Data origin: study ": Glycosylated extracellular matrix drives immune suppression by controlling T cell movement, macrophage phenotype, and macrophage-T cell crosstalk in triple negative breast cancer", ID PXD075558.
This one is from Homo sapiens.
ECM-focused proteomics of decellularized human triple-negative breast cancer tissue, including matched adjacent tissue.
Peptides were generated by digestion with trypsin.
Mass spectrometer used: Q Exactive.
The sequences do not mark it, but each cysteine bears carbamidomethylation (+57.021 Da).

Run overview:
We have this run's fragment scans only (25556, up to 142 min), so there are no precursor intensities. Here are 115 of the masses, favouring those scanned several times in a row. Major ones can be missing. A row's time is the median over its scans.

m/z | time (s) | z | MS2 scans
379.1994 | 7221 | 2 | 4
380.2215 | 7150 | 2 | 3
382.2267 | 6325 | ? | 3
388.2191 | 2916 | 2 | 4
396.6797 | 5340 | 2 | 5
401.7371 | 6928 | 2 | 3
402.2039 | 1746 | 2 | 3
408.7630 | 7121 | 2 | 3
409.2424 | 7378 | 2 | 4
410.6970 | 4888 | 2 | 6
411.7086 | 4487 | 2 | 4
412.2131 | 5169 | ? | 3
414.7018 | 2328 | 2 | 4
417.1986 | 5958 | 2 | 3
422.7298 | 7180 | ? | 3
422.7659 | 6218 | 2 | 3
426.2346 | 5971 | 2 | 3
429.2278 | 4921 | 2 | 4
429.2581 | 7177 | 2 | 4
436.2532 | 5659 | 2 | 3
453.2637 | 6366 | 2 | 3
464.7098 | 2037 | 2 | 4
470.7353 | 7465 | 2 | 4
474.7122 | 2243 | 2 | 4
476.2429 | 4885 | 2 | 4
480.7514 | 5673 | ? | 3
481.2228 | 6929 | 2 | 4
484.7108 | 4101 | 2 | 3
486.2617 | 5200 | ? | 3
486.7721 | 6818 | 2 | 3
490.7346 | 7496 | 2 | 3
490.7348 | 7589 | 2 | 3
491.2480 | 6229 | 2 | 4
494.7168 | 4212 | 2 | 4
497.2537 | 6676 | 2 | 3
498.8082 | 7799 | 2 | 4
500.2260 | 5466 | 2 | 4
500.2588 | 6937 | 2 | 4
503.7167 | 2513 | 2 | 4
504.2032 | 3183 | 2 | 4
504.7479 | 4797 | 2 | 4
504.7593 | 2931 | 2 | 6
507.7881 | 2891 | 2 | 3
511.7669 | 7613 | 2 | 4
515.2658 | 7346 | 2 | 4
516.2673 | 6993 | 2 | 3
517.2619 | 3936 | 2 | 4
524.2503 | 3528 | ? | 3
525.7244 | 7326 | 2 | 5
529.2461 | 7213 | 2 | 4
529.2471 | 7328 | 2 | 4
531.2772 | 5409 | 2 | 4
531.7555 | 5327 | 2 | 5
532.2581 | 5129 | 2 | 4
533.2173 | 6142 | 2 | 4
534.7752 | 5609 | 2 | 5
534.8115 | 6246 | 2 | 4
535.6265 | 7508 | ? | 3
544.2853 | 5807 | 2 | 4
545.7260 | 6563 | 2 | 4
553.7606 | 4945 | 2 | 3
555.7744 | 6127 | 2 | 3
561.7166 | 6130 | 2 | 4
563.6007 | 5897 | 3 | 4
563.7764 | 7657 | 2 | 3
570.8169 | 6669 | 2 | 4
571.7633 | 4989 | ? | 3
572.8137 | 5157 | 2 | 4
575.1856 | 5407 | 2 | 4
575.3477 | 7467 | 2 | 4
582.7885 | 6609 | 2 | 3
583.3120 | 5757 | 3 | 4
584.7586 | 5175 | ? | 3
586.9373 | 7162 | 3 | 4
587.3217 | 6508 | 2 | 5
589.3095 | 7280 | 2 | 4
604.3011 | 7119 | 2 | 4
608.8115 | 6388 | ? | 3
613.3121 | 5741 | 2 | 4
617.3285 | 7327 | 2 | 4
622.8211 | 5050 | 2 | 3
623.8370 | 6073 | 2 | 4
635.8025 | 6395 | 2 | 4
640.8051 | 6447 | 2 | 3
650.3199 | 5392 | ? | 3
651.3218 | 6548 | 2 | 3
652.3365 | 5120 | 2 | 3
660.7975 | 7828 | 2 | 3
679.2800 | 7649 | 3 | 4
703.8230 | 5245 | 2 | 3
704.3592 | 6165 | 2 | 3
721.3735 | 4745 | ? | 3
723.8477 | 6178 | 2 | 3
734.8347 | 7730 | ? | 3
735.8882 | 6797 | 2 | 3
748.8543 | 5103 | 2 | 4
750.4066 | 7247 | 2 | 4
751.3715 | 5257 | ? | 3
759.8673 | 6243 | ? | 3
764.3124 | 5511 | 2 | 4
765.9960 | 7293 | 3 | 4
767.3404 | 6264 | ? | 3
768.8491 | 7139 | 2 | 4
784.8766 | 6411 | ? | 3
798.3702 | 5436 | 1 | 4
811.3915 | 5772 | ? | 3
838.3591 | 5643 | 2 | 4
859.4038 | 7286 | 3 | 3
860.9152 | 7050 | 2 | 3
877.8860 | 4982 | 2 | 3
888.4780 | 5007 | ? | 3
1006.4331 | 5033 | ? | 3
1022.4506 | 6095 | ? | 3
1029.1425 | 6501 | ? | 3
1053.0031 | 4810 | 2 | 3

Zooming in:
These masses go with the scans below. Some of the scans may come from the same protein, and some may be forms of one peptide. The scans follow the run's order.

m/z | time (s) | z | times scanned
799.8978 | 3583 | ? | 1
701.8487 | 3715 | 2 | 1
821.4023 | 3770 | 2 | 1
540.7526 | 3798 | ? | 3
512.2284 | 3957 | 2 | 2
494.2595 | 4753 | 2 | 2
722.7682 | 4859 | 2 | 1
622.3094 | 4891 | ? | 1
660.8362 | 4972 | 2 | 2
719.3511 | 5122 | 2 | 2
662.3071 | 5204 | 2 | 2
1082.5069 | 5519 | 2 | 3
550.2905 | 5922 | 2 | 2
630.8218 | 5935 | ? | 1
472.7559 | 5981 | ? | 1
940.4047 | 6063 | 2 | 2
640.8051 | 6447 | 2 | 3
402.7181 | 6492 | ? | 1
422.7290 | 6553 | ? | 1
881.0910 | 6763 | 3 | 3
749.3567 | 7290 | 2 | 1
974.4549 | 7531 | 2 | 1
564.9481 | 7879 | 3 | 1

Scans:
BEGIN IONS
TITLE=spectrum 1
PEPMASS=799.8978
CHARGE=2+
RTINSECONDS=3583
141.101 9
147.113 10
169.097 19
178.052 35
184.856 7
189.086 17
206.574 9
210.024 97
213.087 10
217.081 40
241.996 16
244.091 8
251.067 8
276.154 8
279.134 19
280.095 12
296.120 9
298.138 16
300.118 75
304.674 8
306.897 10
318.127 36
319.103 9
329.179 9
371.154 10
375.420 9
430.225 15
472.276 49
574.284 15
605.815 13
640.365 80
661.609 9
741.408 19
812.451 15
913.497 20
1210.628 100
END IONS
Best hit: SETAPAETATPAPVEK, probability 0.99
Protein: Histone H1.5 (H1-5, P16401)
Matched peaks:
147.113 y1 +K
276.154 y2 +E
472.276 y4 +PV
640.365 y6 +PA
741.408 y7 +T
812.451 y8 +A
913.497 y9 +T
1210.628 y12 +PAE
605.815 y12++
217.081 b2 +SE
318.127 b3 +T
300.118 b3-H2O
371.154 b4-H2O
189.086 a2
141.101 int(AP-CO)
169.097 int(AP)
298.138 int(PAE)

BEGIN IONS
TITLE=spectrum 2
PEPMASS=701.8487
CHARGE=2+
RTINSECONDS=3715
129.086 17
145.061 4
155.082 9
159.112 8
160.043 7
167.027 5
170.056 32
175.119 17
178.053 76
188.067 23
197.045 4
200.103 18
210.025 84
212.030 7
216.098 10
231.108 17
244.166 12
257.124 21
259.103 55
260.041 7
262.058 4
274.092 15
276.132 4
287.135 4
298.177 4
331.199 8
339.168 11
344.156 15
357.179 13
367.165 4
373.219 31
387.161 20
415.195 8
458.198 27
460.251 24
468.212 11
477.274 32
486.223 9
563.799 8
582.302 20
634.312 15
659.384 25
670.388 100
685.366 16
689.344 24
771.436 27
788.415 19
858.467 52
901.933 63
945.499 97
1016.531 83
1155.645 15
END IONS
Best hit: [Carbamyl]-SGAQASSTPLSPTR, probability 0.90
Protein: Prelamin-A/C (LMNA, P02545)
Matched peaks:
175.119 y1 +R
373.219 y3 +PT
460.251 y4 +S
670.388 y6 +PL
771.436 y7 +T
858.467 y8 +S
945.499 y9 +S
1016.531 y10 +A
188.067 b2 +[Carbamyl]-SG
259.103 b3 +A
387.161 b4 +Q
458.198 b5 +A
563.799 y11-H2O++
170.056 b2-H2O
231.108 a3
200.103 int(AQ)
257.124 int(GAQ)
287.135 int(QAS)
298.177 int(PLS)

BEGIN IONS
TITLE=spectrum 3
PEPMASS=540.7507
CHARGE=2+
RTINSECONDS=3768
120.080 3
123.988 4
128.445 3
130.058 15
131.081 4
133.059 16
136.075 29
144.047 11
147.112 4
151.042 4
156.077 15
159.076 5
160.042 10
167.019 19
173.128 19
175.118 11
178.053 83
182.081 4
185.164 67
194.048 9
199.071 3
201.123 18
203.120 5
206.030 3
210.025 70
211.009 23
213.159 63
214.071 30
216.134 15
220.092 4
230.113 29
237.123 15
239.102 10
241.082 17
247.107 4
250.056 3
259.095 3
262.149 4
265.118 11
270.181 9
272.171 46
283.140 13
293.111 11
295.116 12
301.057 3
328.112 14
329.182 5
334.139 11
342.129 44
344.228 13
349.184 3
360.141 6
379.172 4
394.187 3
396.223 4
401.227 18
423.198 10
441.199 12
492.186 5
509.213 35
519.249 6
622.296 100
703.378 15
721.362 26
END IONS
Best hit: [Acetyl]-SETVICSSR, probability 0.99
Protein: Vasodilator-stimulated phosphoprotein (VASP, P50552)
Matched peaks:
175.118 y1 +R
262.149 y2 +S
349.184 y3 +S
509.213 y4 +C
622.296 y5 +I
721.362 y6 +V
259.095 b2 +[Acetyl]-SE
360.141 b3 +T
492.186 y4-NH3
241.082 b2-H2O
342.129 b3-H2O
441.199 b4-H2O

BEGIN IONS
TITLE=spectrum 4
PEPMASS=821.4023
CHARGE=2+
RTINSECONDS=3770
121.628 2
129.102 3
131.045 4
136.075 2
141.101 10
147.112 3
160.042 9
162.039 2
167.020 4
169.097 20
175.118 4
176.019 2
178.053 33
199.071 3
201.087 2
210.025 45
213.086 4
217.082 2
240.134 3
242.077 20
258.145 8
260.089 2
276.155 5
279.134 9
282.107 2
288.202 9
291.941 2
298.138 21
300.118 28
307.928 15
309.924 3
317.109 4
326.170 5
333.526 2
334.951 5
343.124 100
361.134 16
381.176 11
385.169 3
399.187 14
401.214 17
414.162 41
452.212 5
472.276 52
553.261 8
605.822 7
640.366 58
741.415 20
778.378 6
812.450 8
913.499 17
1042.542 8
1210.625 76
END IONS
Against scan 1, this peptide measures about 43.01 Da heavier. Recurring here: that scan's y2, y4, y6, y7, y8, y9, y12 and y12++. Shifted by that mass: scan 1's b2 to 260.089, b3 to 361.134.
Best hit: [Carbamyl]-SETAPAETATPAPVEK, probability 0.90
Protein: Histone H1.5 (H1-5, P16401)
Matched peaks:
147.112 y1 +K
276.155 y2 +E
472.276 y4 +PV
640.366 y6 +PA
741.415 y7 +T
812.450 y8 +A
913.499 y9 +T
1042.542 y10 +E
1210.625 y12 +PA
605.822 y12++
131.045 b1 +[Carbamyl]-S
260.089 b2 +E
361.134 b3 +T
129.102 y1-H2O
258.145 y2-H2O
242.077 b2-H2O
343.124 b3-H2O
414.162 b4-H2O
141.101 int(AP-CO)
169.097 int(AP)
201.087 int(AE)
240.134 int(APA)
298.138 int(PAE)
326.170 int(PVE)
399.187 int(ETAP)

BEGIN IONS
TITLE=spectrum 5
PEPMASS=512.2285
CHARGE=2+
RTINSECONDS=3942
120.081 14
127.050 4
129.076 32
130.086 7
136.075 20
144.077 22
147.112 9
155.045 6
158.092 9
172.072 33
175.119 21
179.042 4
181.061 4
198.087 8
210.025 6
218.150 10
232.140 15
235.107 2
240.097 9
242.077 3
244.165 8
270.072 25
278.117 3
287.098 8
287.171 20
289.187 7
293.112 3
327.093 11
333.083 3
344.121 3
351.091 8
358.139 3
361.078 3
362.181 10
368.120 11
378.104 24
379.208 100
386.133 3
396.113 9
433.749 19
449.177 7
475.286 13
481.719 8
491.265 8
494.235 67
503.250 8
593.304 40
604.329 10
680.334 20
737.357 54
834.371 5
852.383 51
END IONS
Best hit: [Carbamyl]-QDGSVDFGR, probability 0.70; else something unlisted, probability 0.30
Protein: Fibrinogen beta chain (FGB, P02675), if the peptide is right
Matched peaks:
175.119 y1 +R
232.140 y2 +G
379.208 y3 +F
494.235 y4 +D
593.304 y5 +V
680.334 y6 +S
737.357 y7 +G
852.383 y8 +D
172.072 b1 +[Carbamyl]-Q
287.098 b2 +D
344.121 b3 +G
158.092 y1-NH3
362.181 y3-NH3
834.371 y8-H2O
270.072 b2-NH3
327.093 b3-NH3
144.077 a1
120.081 imm F

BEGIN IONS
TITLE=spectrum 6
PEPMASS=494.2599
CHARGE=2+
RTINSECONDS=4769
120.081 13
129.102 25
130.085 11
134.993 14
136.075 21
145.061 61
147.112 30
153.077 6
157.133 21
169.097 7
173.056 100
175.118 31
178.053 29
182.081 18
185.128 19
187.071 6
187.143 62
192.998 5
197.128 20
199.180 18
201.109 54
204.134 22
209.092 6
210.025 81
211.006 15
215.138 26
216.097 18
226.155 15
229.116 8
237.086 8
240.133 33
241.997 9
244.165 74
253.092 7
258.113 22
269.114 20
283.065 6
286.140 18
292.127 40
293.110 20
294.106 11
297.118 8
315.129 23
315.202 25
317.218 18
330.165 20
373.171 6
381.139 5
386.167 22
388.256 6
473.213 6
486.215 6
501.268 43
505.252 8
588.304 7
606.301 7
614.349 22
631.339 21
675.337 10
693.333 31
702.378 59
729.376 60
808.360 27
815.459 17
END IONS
Best hit: [Carbamyl]-EIAENALGK, probability 0.90
Protein: Heterogeneous nuclear ribonucleoprotein H3 (HNRNPH3, P31942)
Matched peaks:
147.112 y1 +K
204.134 y2 +G
317.218 y3 +L
388.256 y4 +A
631.339 y6 +EN
702.378 y7 +A
815.459 y8 +I
173.056 b1 +[Carbamyl]-E
286.140 b2 +I
486.215 b4 +AE
129.102 y1-H2O
130.085 y1-NH3
145.061 a1
297.118 int(AEN-H2O)
315.129 int(AEN)
386.167 int(AENA)

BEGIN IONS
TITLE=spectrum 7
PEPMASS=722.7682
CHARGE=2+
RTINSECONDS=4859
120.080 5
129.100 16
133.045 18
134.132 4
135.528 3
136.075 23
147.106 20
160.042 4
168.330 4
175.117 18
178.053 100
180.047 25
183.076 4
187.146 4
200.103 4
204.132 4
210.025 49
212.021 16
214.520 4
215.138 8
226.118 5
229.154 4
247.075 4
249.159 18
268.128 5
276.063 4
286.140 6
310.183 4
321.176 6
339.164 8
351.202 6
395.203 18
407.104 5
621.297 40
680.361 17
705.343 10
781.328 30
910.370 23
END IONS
Best hit: MDCQECPEGYR, probability 0.99
Protein: Filamin-A (FLNA, P21333)
Matched peaks:
175.117 y1 +R
395.203 y3 +GY
621.297 y5 +PE
781.328 y6 +C
910.370 y7 +E
247.075 b2 +MD
407.104 b3 +C
136.075 imm Y

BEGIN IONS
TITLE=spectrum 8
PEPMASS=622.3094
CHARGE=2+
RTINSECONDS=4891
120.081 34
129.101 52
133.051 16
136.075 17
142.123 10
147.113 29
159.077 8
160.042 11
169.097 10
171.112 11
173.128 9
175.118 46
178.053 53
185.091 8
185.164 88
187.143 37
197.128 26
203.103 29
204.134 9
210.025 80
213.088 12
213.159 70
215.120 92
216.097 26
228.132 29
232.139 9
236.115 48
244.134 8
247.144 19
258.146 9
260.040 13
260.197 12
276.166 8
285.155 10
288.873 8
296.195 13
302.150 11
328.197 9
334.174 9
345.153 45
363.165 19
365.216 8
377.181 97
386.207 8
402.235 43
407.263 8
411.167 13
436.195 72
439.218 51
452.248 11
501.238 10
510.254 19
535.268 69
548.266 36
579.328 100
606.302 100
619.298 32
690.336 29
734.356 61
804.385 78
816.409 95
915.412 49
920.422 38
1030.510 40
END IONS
Best hit: [Gln->pyro-Glu]-QIVDAQAVCTR, probability 0.99
Protein: Protein PML (PML, P29590)
Matched peaks:
175.118 y1 +R
276.166 y2 +T
436.195 y3 +C
535.268 y4 +V
606.302 y5 +A
734.356 y6 +Q
920.422 y8 +DA
439.218 b4
510.254 b5 +A
197.128 a2
296.195 a3

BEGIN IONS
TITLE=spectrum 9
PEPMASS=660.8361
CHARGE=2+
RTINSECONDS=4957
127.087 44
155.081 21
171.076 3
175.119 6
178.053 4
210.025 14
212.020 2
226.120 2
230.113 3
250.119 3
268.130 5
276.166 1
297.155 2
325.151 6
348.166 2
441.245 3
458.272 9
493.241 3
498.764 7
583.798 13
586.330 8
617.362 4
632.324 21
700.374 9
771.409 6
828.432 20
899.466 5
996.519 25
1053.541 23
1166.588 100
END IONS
Best hit: GPP[Oxidation]GPAGANGAP[Oxidation]GLR, probability 0.75; else something unlisted, probability 0.25
Protein: Collagen alpha-1(III) chain (COL3A1, P02461), if the peptide is right
Matched peaks:
175.119 y1 +R
458.272 y4 +P[Oxidation]GL
586.330 y6 +GA
700.374 y7 +N
771.409 y8 +A
828.432 y9 +G
899.466 y10 +A
996.519 y11 +P
498.764 y11++
1053.541 y12 +G
1166.588 y13 +P[Oxidation]
583.798 y13++
632.324 y14++ +P
155.081 b2 +GP
268.130 b3 +P[Oxidation]
325.151 b4 +G
493.241 b6 +PA
441.245 y4-NH3
250.119 b3-H2O
127.087 a2
297.155 a4
171.076 int(P[Oxidation]G)
226.120 int(GPA)

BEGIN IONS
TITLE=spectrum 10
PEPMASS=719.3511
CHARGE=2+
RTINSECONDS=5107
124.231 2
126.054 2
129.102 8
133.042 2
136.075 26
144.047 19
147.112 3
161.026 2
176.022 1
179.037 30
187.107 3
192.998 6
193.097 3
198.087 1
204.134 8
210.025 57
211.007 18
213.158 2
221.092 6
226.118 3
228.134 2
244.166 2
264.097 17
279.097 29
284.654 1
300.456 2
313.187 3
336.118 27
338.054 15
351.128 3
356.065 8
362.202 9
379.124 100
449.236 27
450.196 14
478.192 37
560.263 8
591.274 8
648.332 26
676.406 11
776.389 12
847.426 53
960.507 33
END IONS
Best hit: [Carbamyl]-GYDVIAQAQSGTGK, probability 0.90
Protein: Eukaryotic initiation factor 4A-I (EIF4A1, P60842) (or a close relative)
Matched peaks:
147.112 y1 +K
204.134 y2 +G
362.202 y4 +GT
449.236 y5 +S
648.332 y7 +AQ
776.389 y8 +Q
847.426 y9 +A
960.507 y10 +I
264.097 b2 +[Carbamyl]-GY
379.124 b3 +D
478.192 b4 +V
591.274 b5 +I
129.102 y1-H2O
187.107 y2-NH3
560.263 y6-NH3
351.128 a3
450.196 a4
213.158 int(VI)
279.097 int(YD)
313.187 int(IAQ)
136.075 imm Y

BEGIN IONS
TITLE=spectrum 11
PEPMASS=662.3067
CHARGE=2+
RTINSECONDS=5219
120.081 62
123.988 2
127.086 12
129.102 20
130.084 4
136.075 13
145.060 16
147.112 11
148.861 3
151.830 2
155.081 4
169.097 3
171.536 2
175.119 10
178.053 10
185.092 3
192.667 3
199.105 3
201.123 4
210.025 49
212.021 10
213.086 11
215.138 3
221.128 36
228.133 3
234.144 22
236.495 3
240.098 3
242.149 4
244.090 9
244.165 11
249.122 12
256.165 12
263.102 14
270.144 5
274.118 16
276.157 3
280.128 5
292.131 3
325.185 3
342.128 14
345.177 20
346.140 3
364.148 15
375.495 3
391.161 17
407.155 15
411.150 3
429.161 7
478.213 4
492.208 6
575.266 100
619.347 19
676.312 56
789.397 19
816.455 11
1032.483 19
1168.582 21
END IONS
Best hit: [Carbamyl]-TFDQLTPDESK, probability 0.90
Protein: Reticulocalbin-1 (RCN1, Q15293)
Matched peaks:
147.112 y1 +K
234.144 y2 +S
478.213 y4 +DE
575.266 y5 +P
676.312 y6 +T
789.397 y7 +L
1032.483 y9 +DQ
145.060 b1 +[Carbamyl]-T
292.131 b2 +F
407.155 b3 +D
129.102 y1-H2O
130.084 y1-NH3
345.177 y3-H2O
274.118 b2-H2O
185.092 int(PD-CO)
213.086 int(PD)
215.138 int(LT)
242.149 int(QL)
263.102 int(FD)
342.128 int(PDE)
391.161 int(FDQ)
429.161 int(PDES)
120.081 imm F

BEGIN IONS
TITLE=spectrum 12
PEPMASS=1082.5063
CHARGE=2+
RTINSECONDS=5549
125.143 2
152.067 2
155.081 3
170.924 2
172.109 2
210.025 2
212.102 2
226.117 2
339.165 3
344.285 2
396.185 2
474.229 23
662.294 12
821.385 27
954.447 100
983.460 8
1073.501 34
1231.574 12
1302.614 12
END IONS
Best hit: GAAGPP[Oxidation]GPP[Oxidation]GAAGTP[Oxidation]GLQGMP[Oxidation]GER, probability 0.30; else something unlisted, probability 0.70
Protein: Collagen alpha-1(III) chain (COL3A1, P02461), if the peptide is right
Matched peaks:
474.229 y4
662.294 y6 +GM
1073.501 y10
1231.574 y12 +GT
1302.614 y13 +A
954.447 y20++
172.109 a3
155.081 int(GP)
226.117 int(AGP)
339.165 int(AGPP[Oxidation])

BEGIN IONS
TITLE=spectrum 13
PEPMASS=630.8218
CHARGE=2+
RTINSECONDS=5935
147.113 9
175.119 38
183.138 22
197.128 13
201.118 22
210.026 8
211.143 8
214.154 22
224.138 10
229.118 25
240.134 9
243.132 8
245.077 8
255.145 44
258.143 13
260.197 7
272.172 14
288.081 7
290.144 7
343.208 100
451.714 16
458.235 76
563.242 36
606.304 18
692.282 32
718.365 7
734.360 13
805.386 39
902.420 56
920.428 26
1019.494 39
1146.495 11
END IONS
Compared with scan 8, this peptide measures about 17.02 Da heavier. Recurring here: that scan's y1, y5, y6 and y8.
Best hit: QIVDAQAVCTR, probability 0.99
Protein: Protein PML (PML, P29590)
Matched peaks:
175.119 y1 +R
606.304 y5
734.360 y6 +Q
920.428 y8 +DA
1019.494 y9 +V
902.420 y8-H2O
451.714 y8-H2O++
224.138 b2-H2O
214.154 a2

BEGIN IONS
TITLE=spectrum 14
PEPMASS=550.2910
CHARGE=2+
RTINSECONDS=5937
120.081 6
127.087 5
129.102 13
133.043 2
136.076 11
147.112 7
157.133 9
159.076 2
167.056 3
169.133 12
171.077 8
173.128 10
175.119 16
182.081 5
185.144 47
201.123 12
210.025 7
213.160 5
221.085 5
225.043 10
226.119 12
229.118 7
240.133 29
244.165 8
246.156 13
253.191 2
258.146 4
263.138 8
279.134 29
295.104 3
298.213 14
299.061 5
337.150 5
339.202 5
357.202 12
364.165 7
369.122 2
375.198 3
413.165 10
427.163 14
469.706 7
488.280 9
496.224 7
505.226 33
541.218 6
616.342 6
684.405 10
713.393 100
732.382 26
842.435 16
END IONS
Best hit: GTVEPQLEAR, probability 0.99
Protein: Filamin-A (FLNA, P21333)
Matched peaks:
175.119 y1 +R
246.156 y2 +A
375.198 y3 +E
488.280 y4 +L
616.342 y5 +Q
713.393 y6 +P
357.202 y6++
842.435 y7 +E
159.076 b2 +GT
258.146 b3 +V
240.133 b3-H2O
339.202 int(PQL)

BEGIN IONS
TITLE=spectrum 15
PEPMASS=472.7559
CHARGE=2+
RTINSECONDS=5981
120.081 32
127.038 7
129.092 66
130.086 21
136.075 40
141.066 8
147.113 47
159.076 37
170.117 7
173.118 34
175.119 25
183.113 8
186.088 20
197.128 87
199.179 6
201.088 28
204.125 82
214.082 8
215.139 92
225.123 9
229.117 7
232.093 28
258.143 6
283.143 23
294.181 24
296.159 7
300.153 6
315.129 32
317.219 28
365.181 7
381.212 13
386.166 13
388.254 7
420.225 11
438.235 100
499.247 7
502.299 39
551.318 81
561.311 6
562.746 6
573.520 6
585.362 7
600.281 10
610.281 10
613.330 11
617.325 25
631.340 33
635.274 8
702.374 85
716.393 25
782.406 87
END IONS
Compared with scan 6, the neutral mass is about 43.01 Da lighter. The peaks in common include that scan's y1, y3, y4, y6 and y7.
Best hit: EIAENALGK, probability 0.99
Protein: Heterogeneous nuclear ribonucleoprotein H3 (HNRNPH3, P31942)
Matched peaks:
147.113 y1 +K
317.219 y3 +LG
388.254 y4 +A
502.299 y5 +N
631.340 y6 +E
702.374 y7 +A
130.086 y1-NH3
613.330 y6-H2O
225.123 b2-H2O
296.159 b3-H2O
610.281 b6-H2O
215.139 a2
315.129 int(AEN)
386.166 int(AENA)

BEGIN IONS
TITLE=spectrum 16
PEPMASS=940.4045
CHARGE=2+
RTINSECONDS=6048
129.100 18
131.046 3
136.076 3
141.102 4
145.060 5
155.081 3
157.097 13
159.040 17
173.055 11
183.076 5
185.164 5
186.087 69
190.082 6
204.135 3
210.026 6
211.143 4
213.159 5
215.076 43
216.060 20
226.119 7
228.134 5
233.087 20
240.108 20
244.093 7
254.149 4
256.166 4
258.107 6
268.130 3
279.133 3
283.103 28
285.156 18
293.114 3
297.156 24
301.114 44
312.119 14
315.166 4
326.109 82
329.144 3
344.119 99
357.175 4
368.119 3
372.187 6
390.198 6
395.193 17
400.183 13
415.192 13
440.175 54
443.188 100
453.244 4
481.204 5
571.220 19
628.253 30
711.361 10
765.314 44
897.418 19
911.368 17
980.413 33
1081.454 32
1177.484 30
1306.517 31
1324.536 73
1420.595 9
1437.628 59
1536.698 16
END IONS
Best hit: [Carbamyl]-DGQVINETSQHHDDLE, probability 0.85; else something unlisted, probability 0.15
Protein: Vimentin (VIM, P08670)
Matched peaks:
628.253 y5
765.314 y6 +H
980.413 y8 +SQ
1081.454 y9 +T
1324.536 y11 +NE
1437.628 y12 +I
1536.698 y13 +V
159.040 b1 +[Carbamyl]-D
216.060 b2 +G
344.119 b3 +Q
443.188 b4 +V
1306.517 y11-H2O
1420.595 y12-NH3
326.109 b3-H2O
131.046 a1
415.192 a4
185.164 int(VI-CO)
186.087 int(GQ)
213.159 int(VI)
228.134 int(QV)
244.093 int(NE)
285.156 int(GQV)
357.175 int(INE)
368.119 int(HDD)
481.204 int(HDDL)

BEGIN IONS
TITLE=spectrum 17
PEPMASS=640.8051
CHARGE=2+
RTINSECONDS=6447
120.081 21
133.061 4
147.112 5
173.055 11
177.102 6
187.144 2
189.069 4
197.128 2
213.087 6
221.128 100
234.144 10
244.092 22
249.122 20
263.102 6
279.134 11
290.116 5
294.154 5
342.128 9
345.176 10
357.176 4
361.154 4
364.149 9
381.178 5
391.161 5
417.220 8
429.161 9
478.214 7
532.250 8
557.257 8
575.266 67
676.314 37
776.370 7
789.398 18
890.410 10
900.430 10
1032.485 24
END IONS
Against scan 11, the neutral mass is about 43.00 Da lighter. The peaks in common include that scan's y1, y2, y4, y5, y6, y7 and y9. Moved by the same mass: scan 11's b2 to 249.122, b3 to 364.149.
Best hit: TFDQLTPDESK, probability 0.99
Protein: Reticulocalbin-1 (RCN1, Q15293)
Matched peaks:
147.112 y1 +K
234.144 y2 +S
478.214 y4 +DE
575.266 y5 +P
676.314 y6 +T
789.398 y7 +L
1032.485 y9 +DQ
249.122 b2 +TF
364.149 b3 +D
345.176 y3-H2O
557.257 y5-H2O
279.134 y5-H2O++
900.430 y8-NH3
221.128 a2
213.087 int(PD)
244.092 int(DQ)
263.102 int(FD)
342.128 int(PDE)
357.176 int(DQL)
391.161 int(FDQ)
429.161 int(PDES)
120.081 imm F

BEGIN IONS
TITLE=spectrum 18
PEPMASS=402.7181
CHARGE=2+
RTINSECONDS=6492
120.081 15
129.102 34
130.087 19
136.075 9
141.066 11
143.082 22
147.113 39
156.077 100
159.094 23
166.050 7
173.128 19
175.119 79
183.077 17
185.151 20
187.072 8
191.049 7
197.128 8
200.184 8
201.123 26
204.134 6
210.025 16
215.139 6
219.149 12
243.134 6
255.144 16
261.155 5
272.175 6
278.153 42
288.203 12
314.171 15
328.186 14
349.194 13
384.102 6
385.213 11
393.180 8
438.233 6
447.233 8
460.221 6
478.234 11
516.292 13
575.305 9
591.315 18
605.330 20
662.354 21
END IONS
Best hit: AAALEAMK, probability 0.99
Protein: Stress-induced-phosphoprotein 1 (STIP1, P31948)
Matched peaks:
147.113 y1 +K
278.153 y2 +M
349.194 y3 +A
478.234 y4 +E
591.315 y5 +L
662.354 y6 +A
143.082 b2 +AA
129.102 y1-H2O
130.087 y1-NH3
460.221 y4-H2O
438.233 b5-H2O
314.171 int(ALE)

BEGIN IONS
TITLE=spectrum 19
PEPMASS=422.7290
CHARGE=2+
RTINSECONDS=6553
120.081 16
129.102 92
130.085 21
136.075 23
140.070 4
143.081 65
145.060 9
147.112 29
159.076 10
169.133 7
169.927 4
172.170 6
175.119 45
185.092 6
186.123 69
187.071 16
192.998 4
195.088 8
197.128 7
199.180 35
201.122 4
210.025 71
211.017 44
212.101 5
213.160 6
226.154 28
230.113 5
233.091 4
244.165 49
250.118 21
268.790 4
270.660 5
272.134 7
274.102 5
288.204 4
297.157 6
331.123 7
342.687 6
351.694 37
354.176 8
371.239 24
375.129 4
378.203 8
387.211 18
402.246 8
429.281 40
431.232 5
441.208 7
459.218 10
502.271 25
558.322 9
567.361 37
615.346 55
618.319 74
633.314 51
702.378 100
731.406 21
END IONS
Best hit: AASGEGKPK, probability 0.99
Protein: Histone H1.3 (H1-3, P16402)
Matched peaks:
147.112 y1 +K
244.165 y2 +P
429.281 y4 +GK
558.322 y5 +E
615.346 y6 +G
702.378 y7 +S
351.694 y7++
387.211 y8++ +A
143.081 b2 +AA
230.113 b3 +S
129.102 y1-H2O
130.085 y1-NH3
226.154 y2-H2O
270.660 y5-H2O++
342.687 y7-H2O++
378.203 y8-H2O++
212.101 b3-H2O
274.102 int(SGE)
331.123 int(SGEG)

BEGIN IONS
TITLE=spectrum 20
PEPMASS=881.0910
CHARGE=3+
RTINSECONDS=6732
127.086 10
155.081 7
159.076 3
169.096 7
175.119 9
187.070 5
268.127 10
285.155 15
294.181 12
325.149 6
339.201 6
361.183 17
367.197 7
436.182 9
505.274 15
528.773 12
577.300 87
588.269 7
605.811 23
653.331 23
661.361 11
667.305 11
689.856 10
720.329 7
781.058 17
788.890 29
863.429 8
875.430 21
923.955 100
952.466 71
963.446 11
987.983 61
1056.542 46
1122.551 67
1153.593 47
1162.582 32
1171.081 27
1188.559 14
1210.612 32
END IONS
Best hit: unassigned

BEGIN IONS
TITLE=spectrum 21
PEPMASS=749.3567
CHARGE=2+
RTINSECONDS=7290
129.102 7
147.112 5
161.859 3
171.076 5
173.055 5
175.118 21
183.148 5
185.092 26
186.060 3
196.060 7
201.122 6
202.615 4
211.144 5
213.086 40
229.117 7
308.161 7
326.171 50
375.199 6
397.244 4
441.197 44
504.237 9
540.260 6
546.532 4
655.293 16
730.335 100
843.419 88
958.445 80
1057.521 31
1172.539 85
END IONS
Best hit: DPIDVDLPEEAER, probability 0.99
Protein: Protein PML (PML, P29590)
Matched peaks:
175.118 y1 +R
375.199 y3 +AE
504.237 y4 +E
730.335 y6 +PE
843.419 y7 +L
958.445 y8 +D
1057.521 y9 +V
1172.539 y10 +D
213.086 b2 +DP
326.171 b3 +I
441.197 b4 +D
540.260 b5 +V
655.293 b6 +D
308.161 b3-H2O
185.092 a2
183.148 int(PI-CO)
201.122 int(ID-CO)
211.144 int(PI)
229.117 int(ID)

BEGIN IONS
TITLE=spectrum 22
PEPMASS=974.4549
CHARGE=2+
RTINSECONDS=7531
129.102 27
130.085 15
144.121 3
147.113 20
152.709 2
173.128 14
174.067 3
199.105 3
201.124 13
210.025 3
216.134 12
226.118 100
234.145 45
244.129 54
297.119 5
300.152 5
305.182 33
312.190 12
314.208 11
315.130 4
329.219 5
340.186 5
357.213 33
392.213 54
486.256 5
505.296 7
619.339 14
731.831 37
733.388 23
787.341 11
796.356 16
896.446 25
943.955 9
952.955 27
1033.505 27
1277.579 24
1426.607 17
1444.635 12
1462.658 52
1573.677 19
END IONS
Best hit: [Carbamyl]-SLLEGQEDHYNNLSASK, probability 0.90
Protein: Keratin, type I cytoskeletal 19 (KRT19, P08727) (or a close relative)
Matched peaks:
147.113 y1 +K
234.145 y2 +S
305.182 y3 +A
392.213 y4 +S
505.296 y5 +L
619.339 y6 +N
733.388 y7 +N
896.446 y8 +Y
1033.505 y9 +H
1277.579 y11 +ED
1462.658 y13 +GQ
731.831 y13++
796.356 y14++ +E
244.129 b2 +[Carbamyl]-SL
357.213 b3 +L
486.256 b4 +E
129.102 y1-H2O
130.085 y1-NH3
1444.635 y13-H2O
1573.677 y14-H2O
787.341 y14-H2O++
226.118 b2-H2O
216.134 a2
329.219 a3
173.128 int(LS-CO)
201.124 int(LS)
297.119 int(EGQ-H2O)
315.130 int(EGQ)

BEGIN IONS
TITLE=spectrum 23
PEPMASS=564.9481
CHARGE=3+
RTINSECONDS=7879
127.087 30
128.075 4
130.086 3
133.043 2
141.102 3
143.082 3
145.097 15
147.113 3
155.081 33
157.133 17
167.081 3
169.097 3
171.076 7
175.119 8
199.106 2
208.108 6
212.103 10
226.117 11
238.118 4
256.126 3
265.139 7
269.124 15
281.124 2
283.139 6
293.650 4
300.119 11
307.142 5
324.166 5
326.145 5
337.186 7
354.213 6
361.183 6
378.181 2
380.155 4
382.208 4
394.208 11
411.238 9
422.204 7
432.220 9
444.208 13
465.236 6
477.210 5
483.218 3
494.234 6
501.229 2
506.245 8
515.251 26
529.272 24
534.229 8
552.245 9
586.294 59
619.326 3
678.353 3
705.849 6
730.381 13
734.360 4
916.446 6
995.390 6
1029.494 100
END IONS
Best hit: no reliable match

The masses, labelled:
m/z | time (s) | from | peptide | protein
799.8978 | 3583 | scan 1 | SETAPAETATPAPVEK | H1-5
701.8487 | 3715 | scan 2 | [Carbamyl]-SGAQASSTPLSPTR | LMNA
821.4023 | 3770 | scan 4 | [Carbamyl]-SETAPAETATPAPVEK | H1-5
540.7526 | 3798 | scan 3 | [Acetyl]-SETVICSSR | VASP
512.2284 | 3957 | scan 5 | [Carbamyl]-QDGSVDFGR (uncertain) | FGB, if the peptide is right
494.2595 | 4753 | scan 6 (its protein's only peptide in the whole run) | [Carbamyl]-EIAENALGK | HNRNPH3 (rests on one peptide)
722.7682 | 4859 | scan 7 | MDCQECPEGYR | FLNA
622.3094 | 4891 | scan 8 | [Gln->pyro-Glu]-QIVDAQAVCTR | PML
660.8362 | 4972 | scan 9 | GPP[Oxidation]GPAGANGAP[Oxidation]GLR (uncertain) | COL3A1, if the peptide is right
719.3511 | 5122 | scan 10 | [Carbamyl]-GYDVIAQAQSGTGK | EIF4A1 (or a close relative)
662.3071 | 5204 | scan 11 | [Carbamyl]-TFDQLTPDESK | RCN1
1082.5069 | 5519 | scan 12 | GAAGPP[Oxidation]GPP[Oxidation]GAAGTP[Oxidation]GLQGMP[Oxidation]GER (only a guess) | COL3A1, if the peptide is right
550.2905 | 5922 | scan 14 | GTVEPQLEAR | FLNA
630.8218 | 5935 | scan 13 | QIVDAQAVCTR | PML
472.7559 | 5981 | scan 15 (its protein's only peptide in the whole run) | EIAENALGK | HNRNPH3 (rests on one peptide)
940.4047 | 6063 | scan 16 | [Carbamyl]-DGQVINETSQHHDDLE | VIM
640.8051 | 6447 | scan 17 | TFDQLTPDESK | RCN1
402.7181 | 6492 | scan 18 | AAALEAMK | STIP1
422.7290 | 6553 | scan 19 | AASGEGKPK | H1-3
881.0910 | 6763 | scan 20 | unassigned | -
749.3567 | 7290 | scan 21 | DPIDVDLPEEAER | PML
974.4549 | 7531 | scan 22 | [Carbamyl]-SLLEGQEDHYNNLSASK | KRT19 (or a close relative)
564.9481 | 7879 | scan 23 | unassigned | -

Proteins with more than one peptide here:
- Scans 7 and 14: 2 peptides of Filamin-A (FLNA, P21333). These scans cover residues 428-437 and 2474-2484 of its 2647 residues.
- Scans 8, 13 and 21: 2 peptides of Protein PML (PML, P29590). These scans cover residues 121-131 and 412-424 of its 882 residues.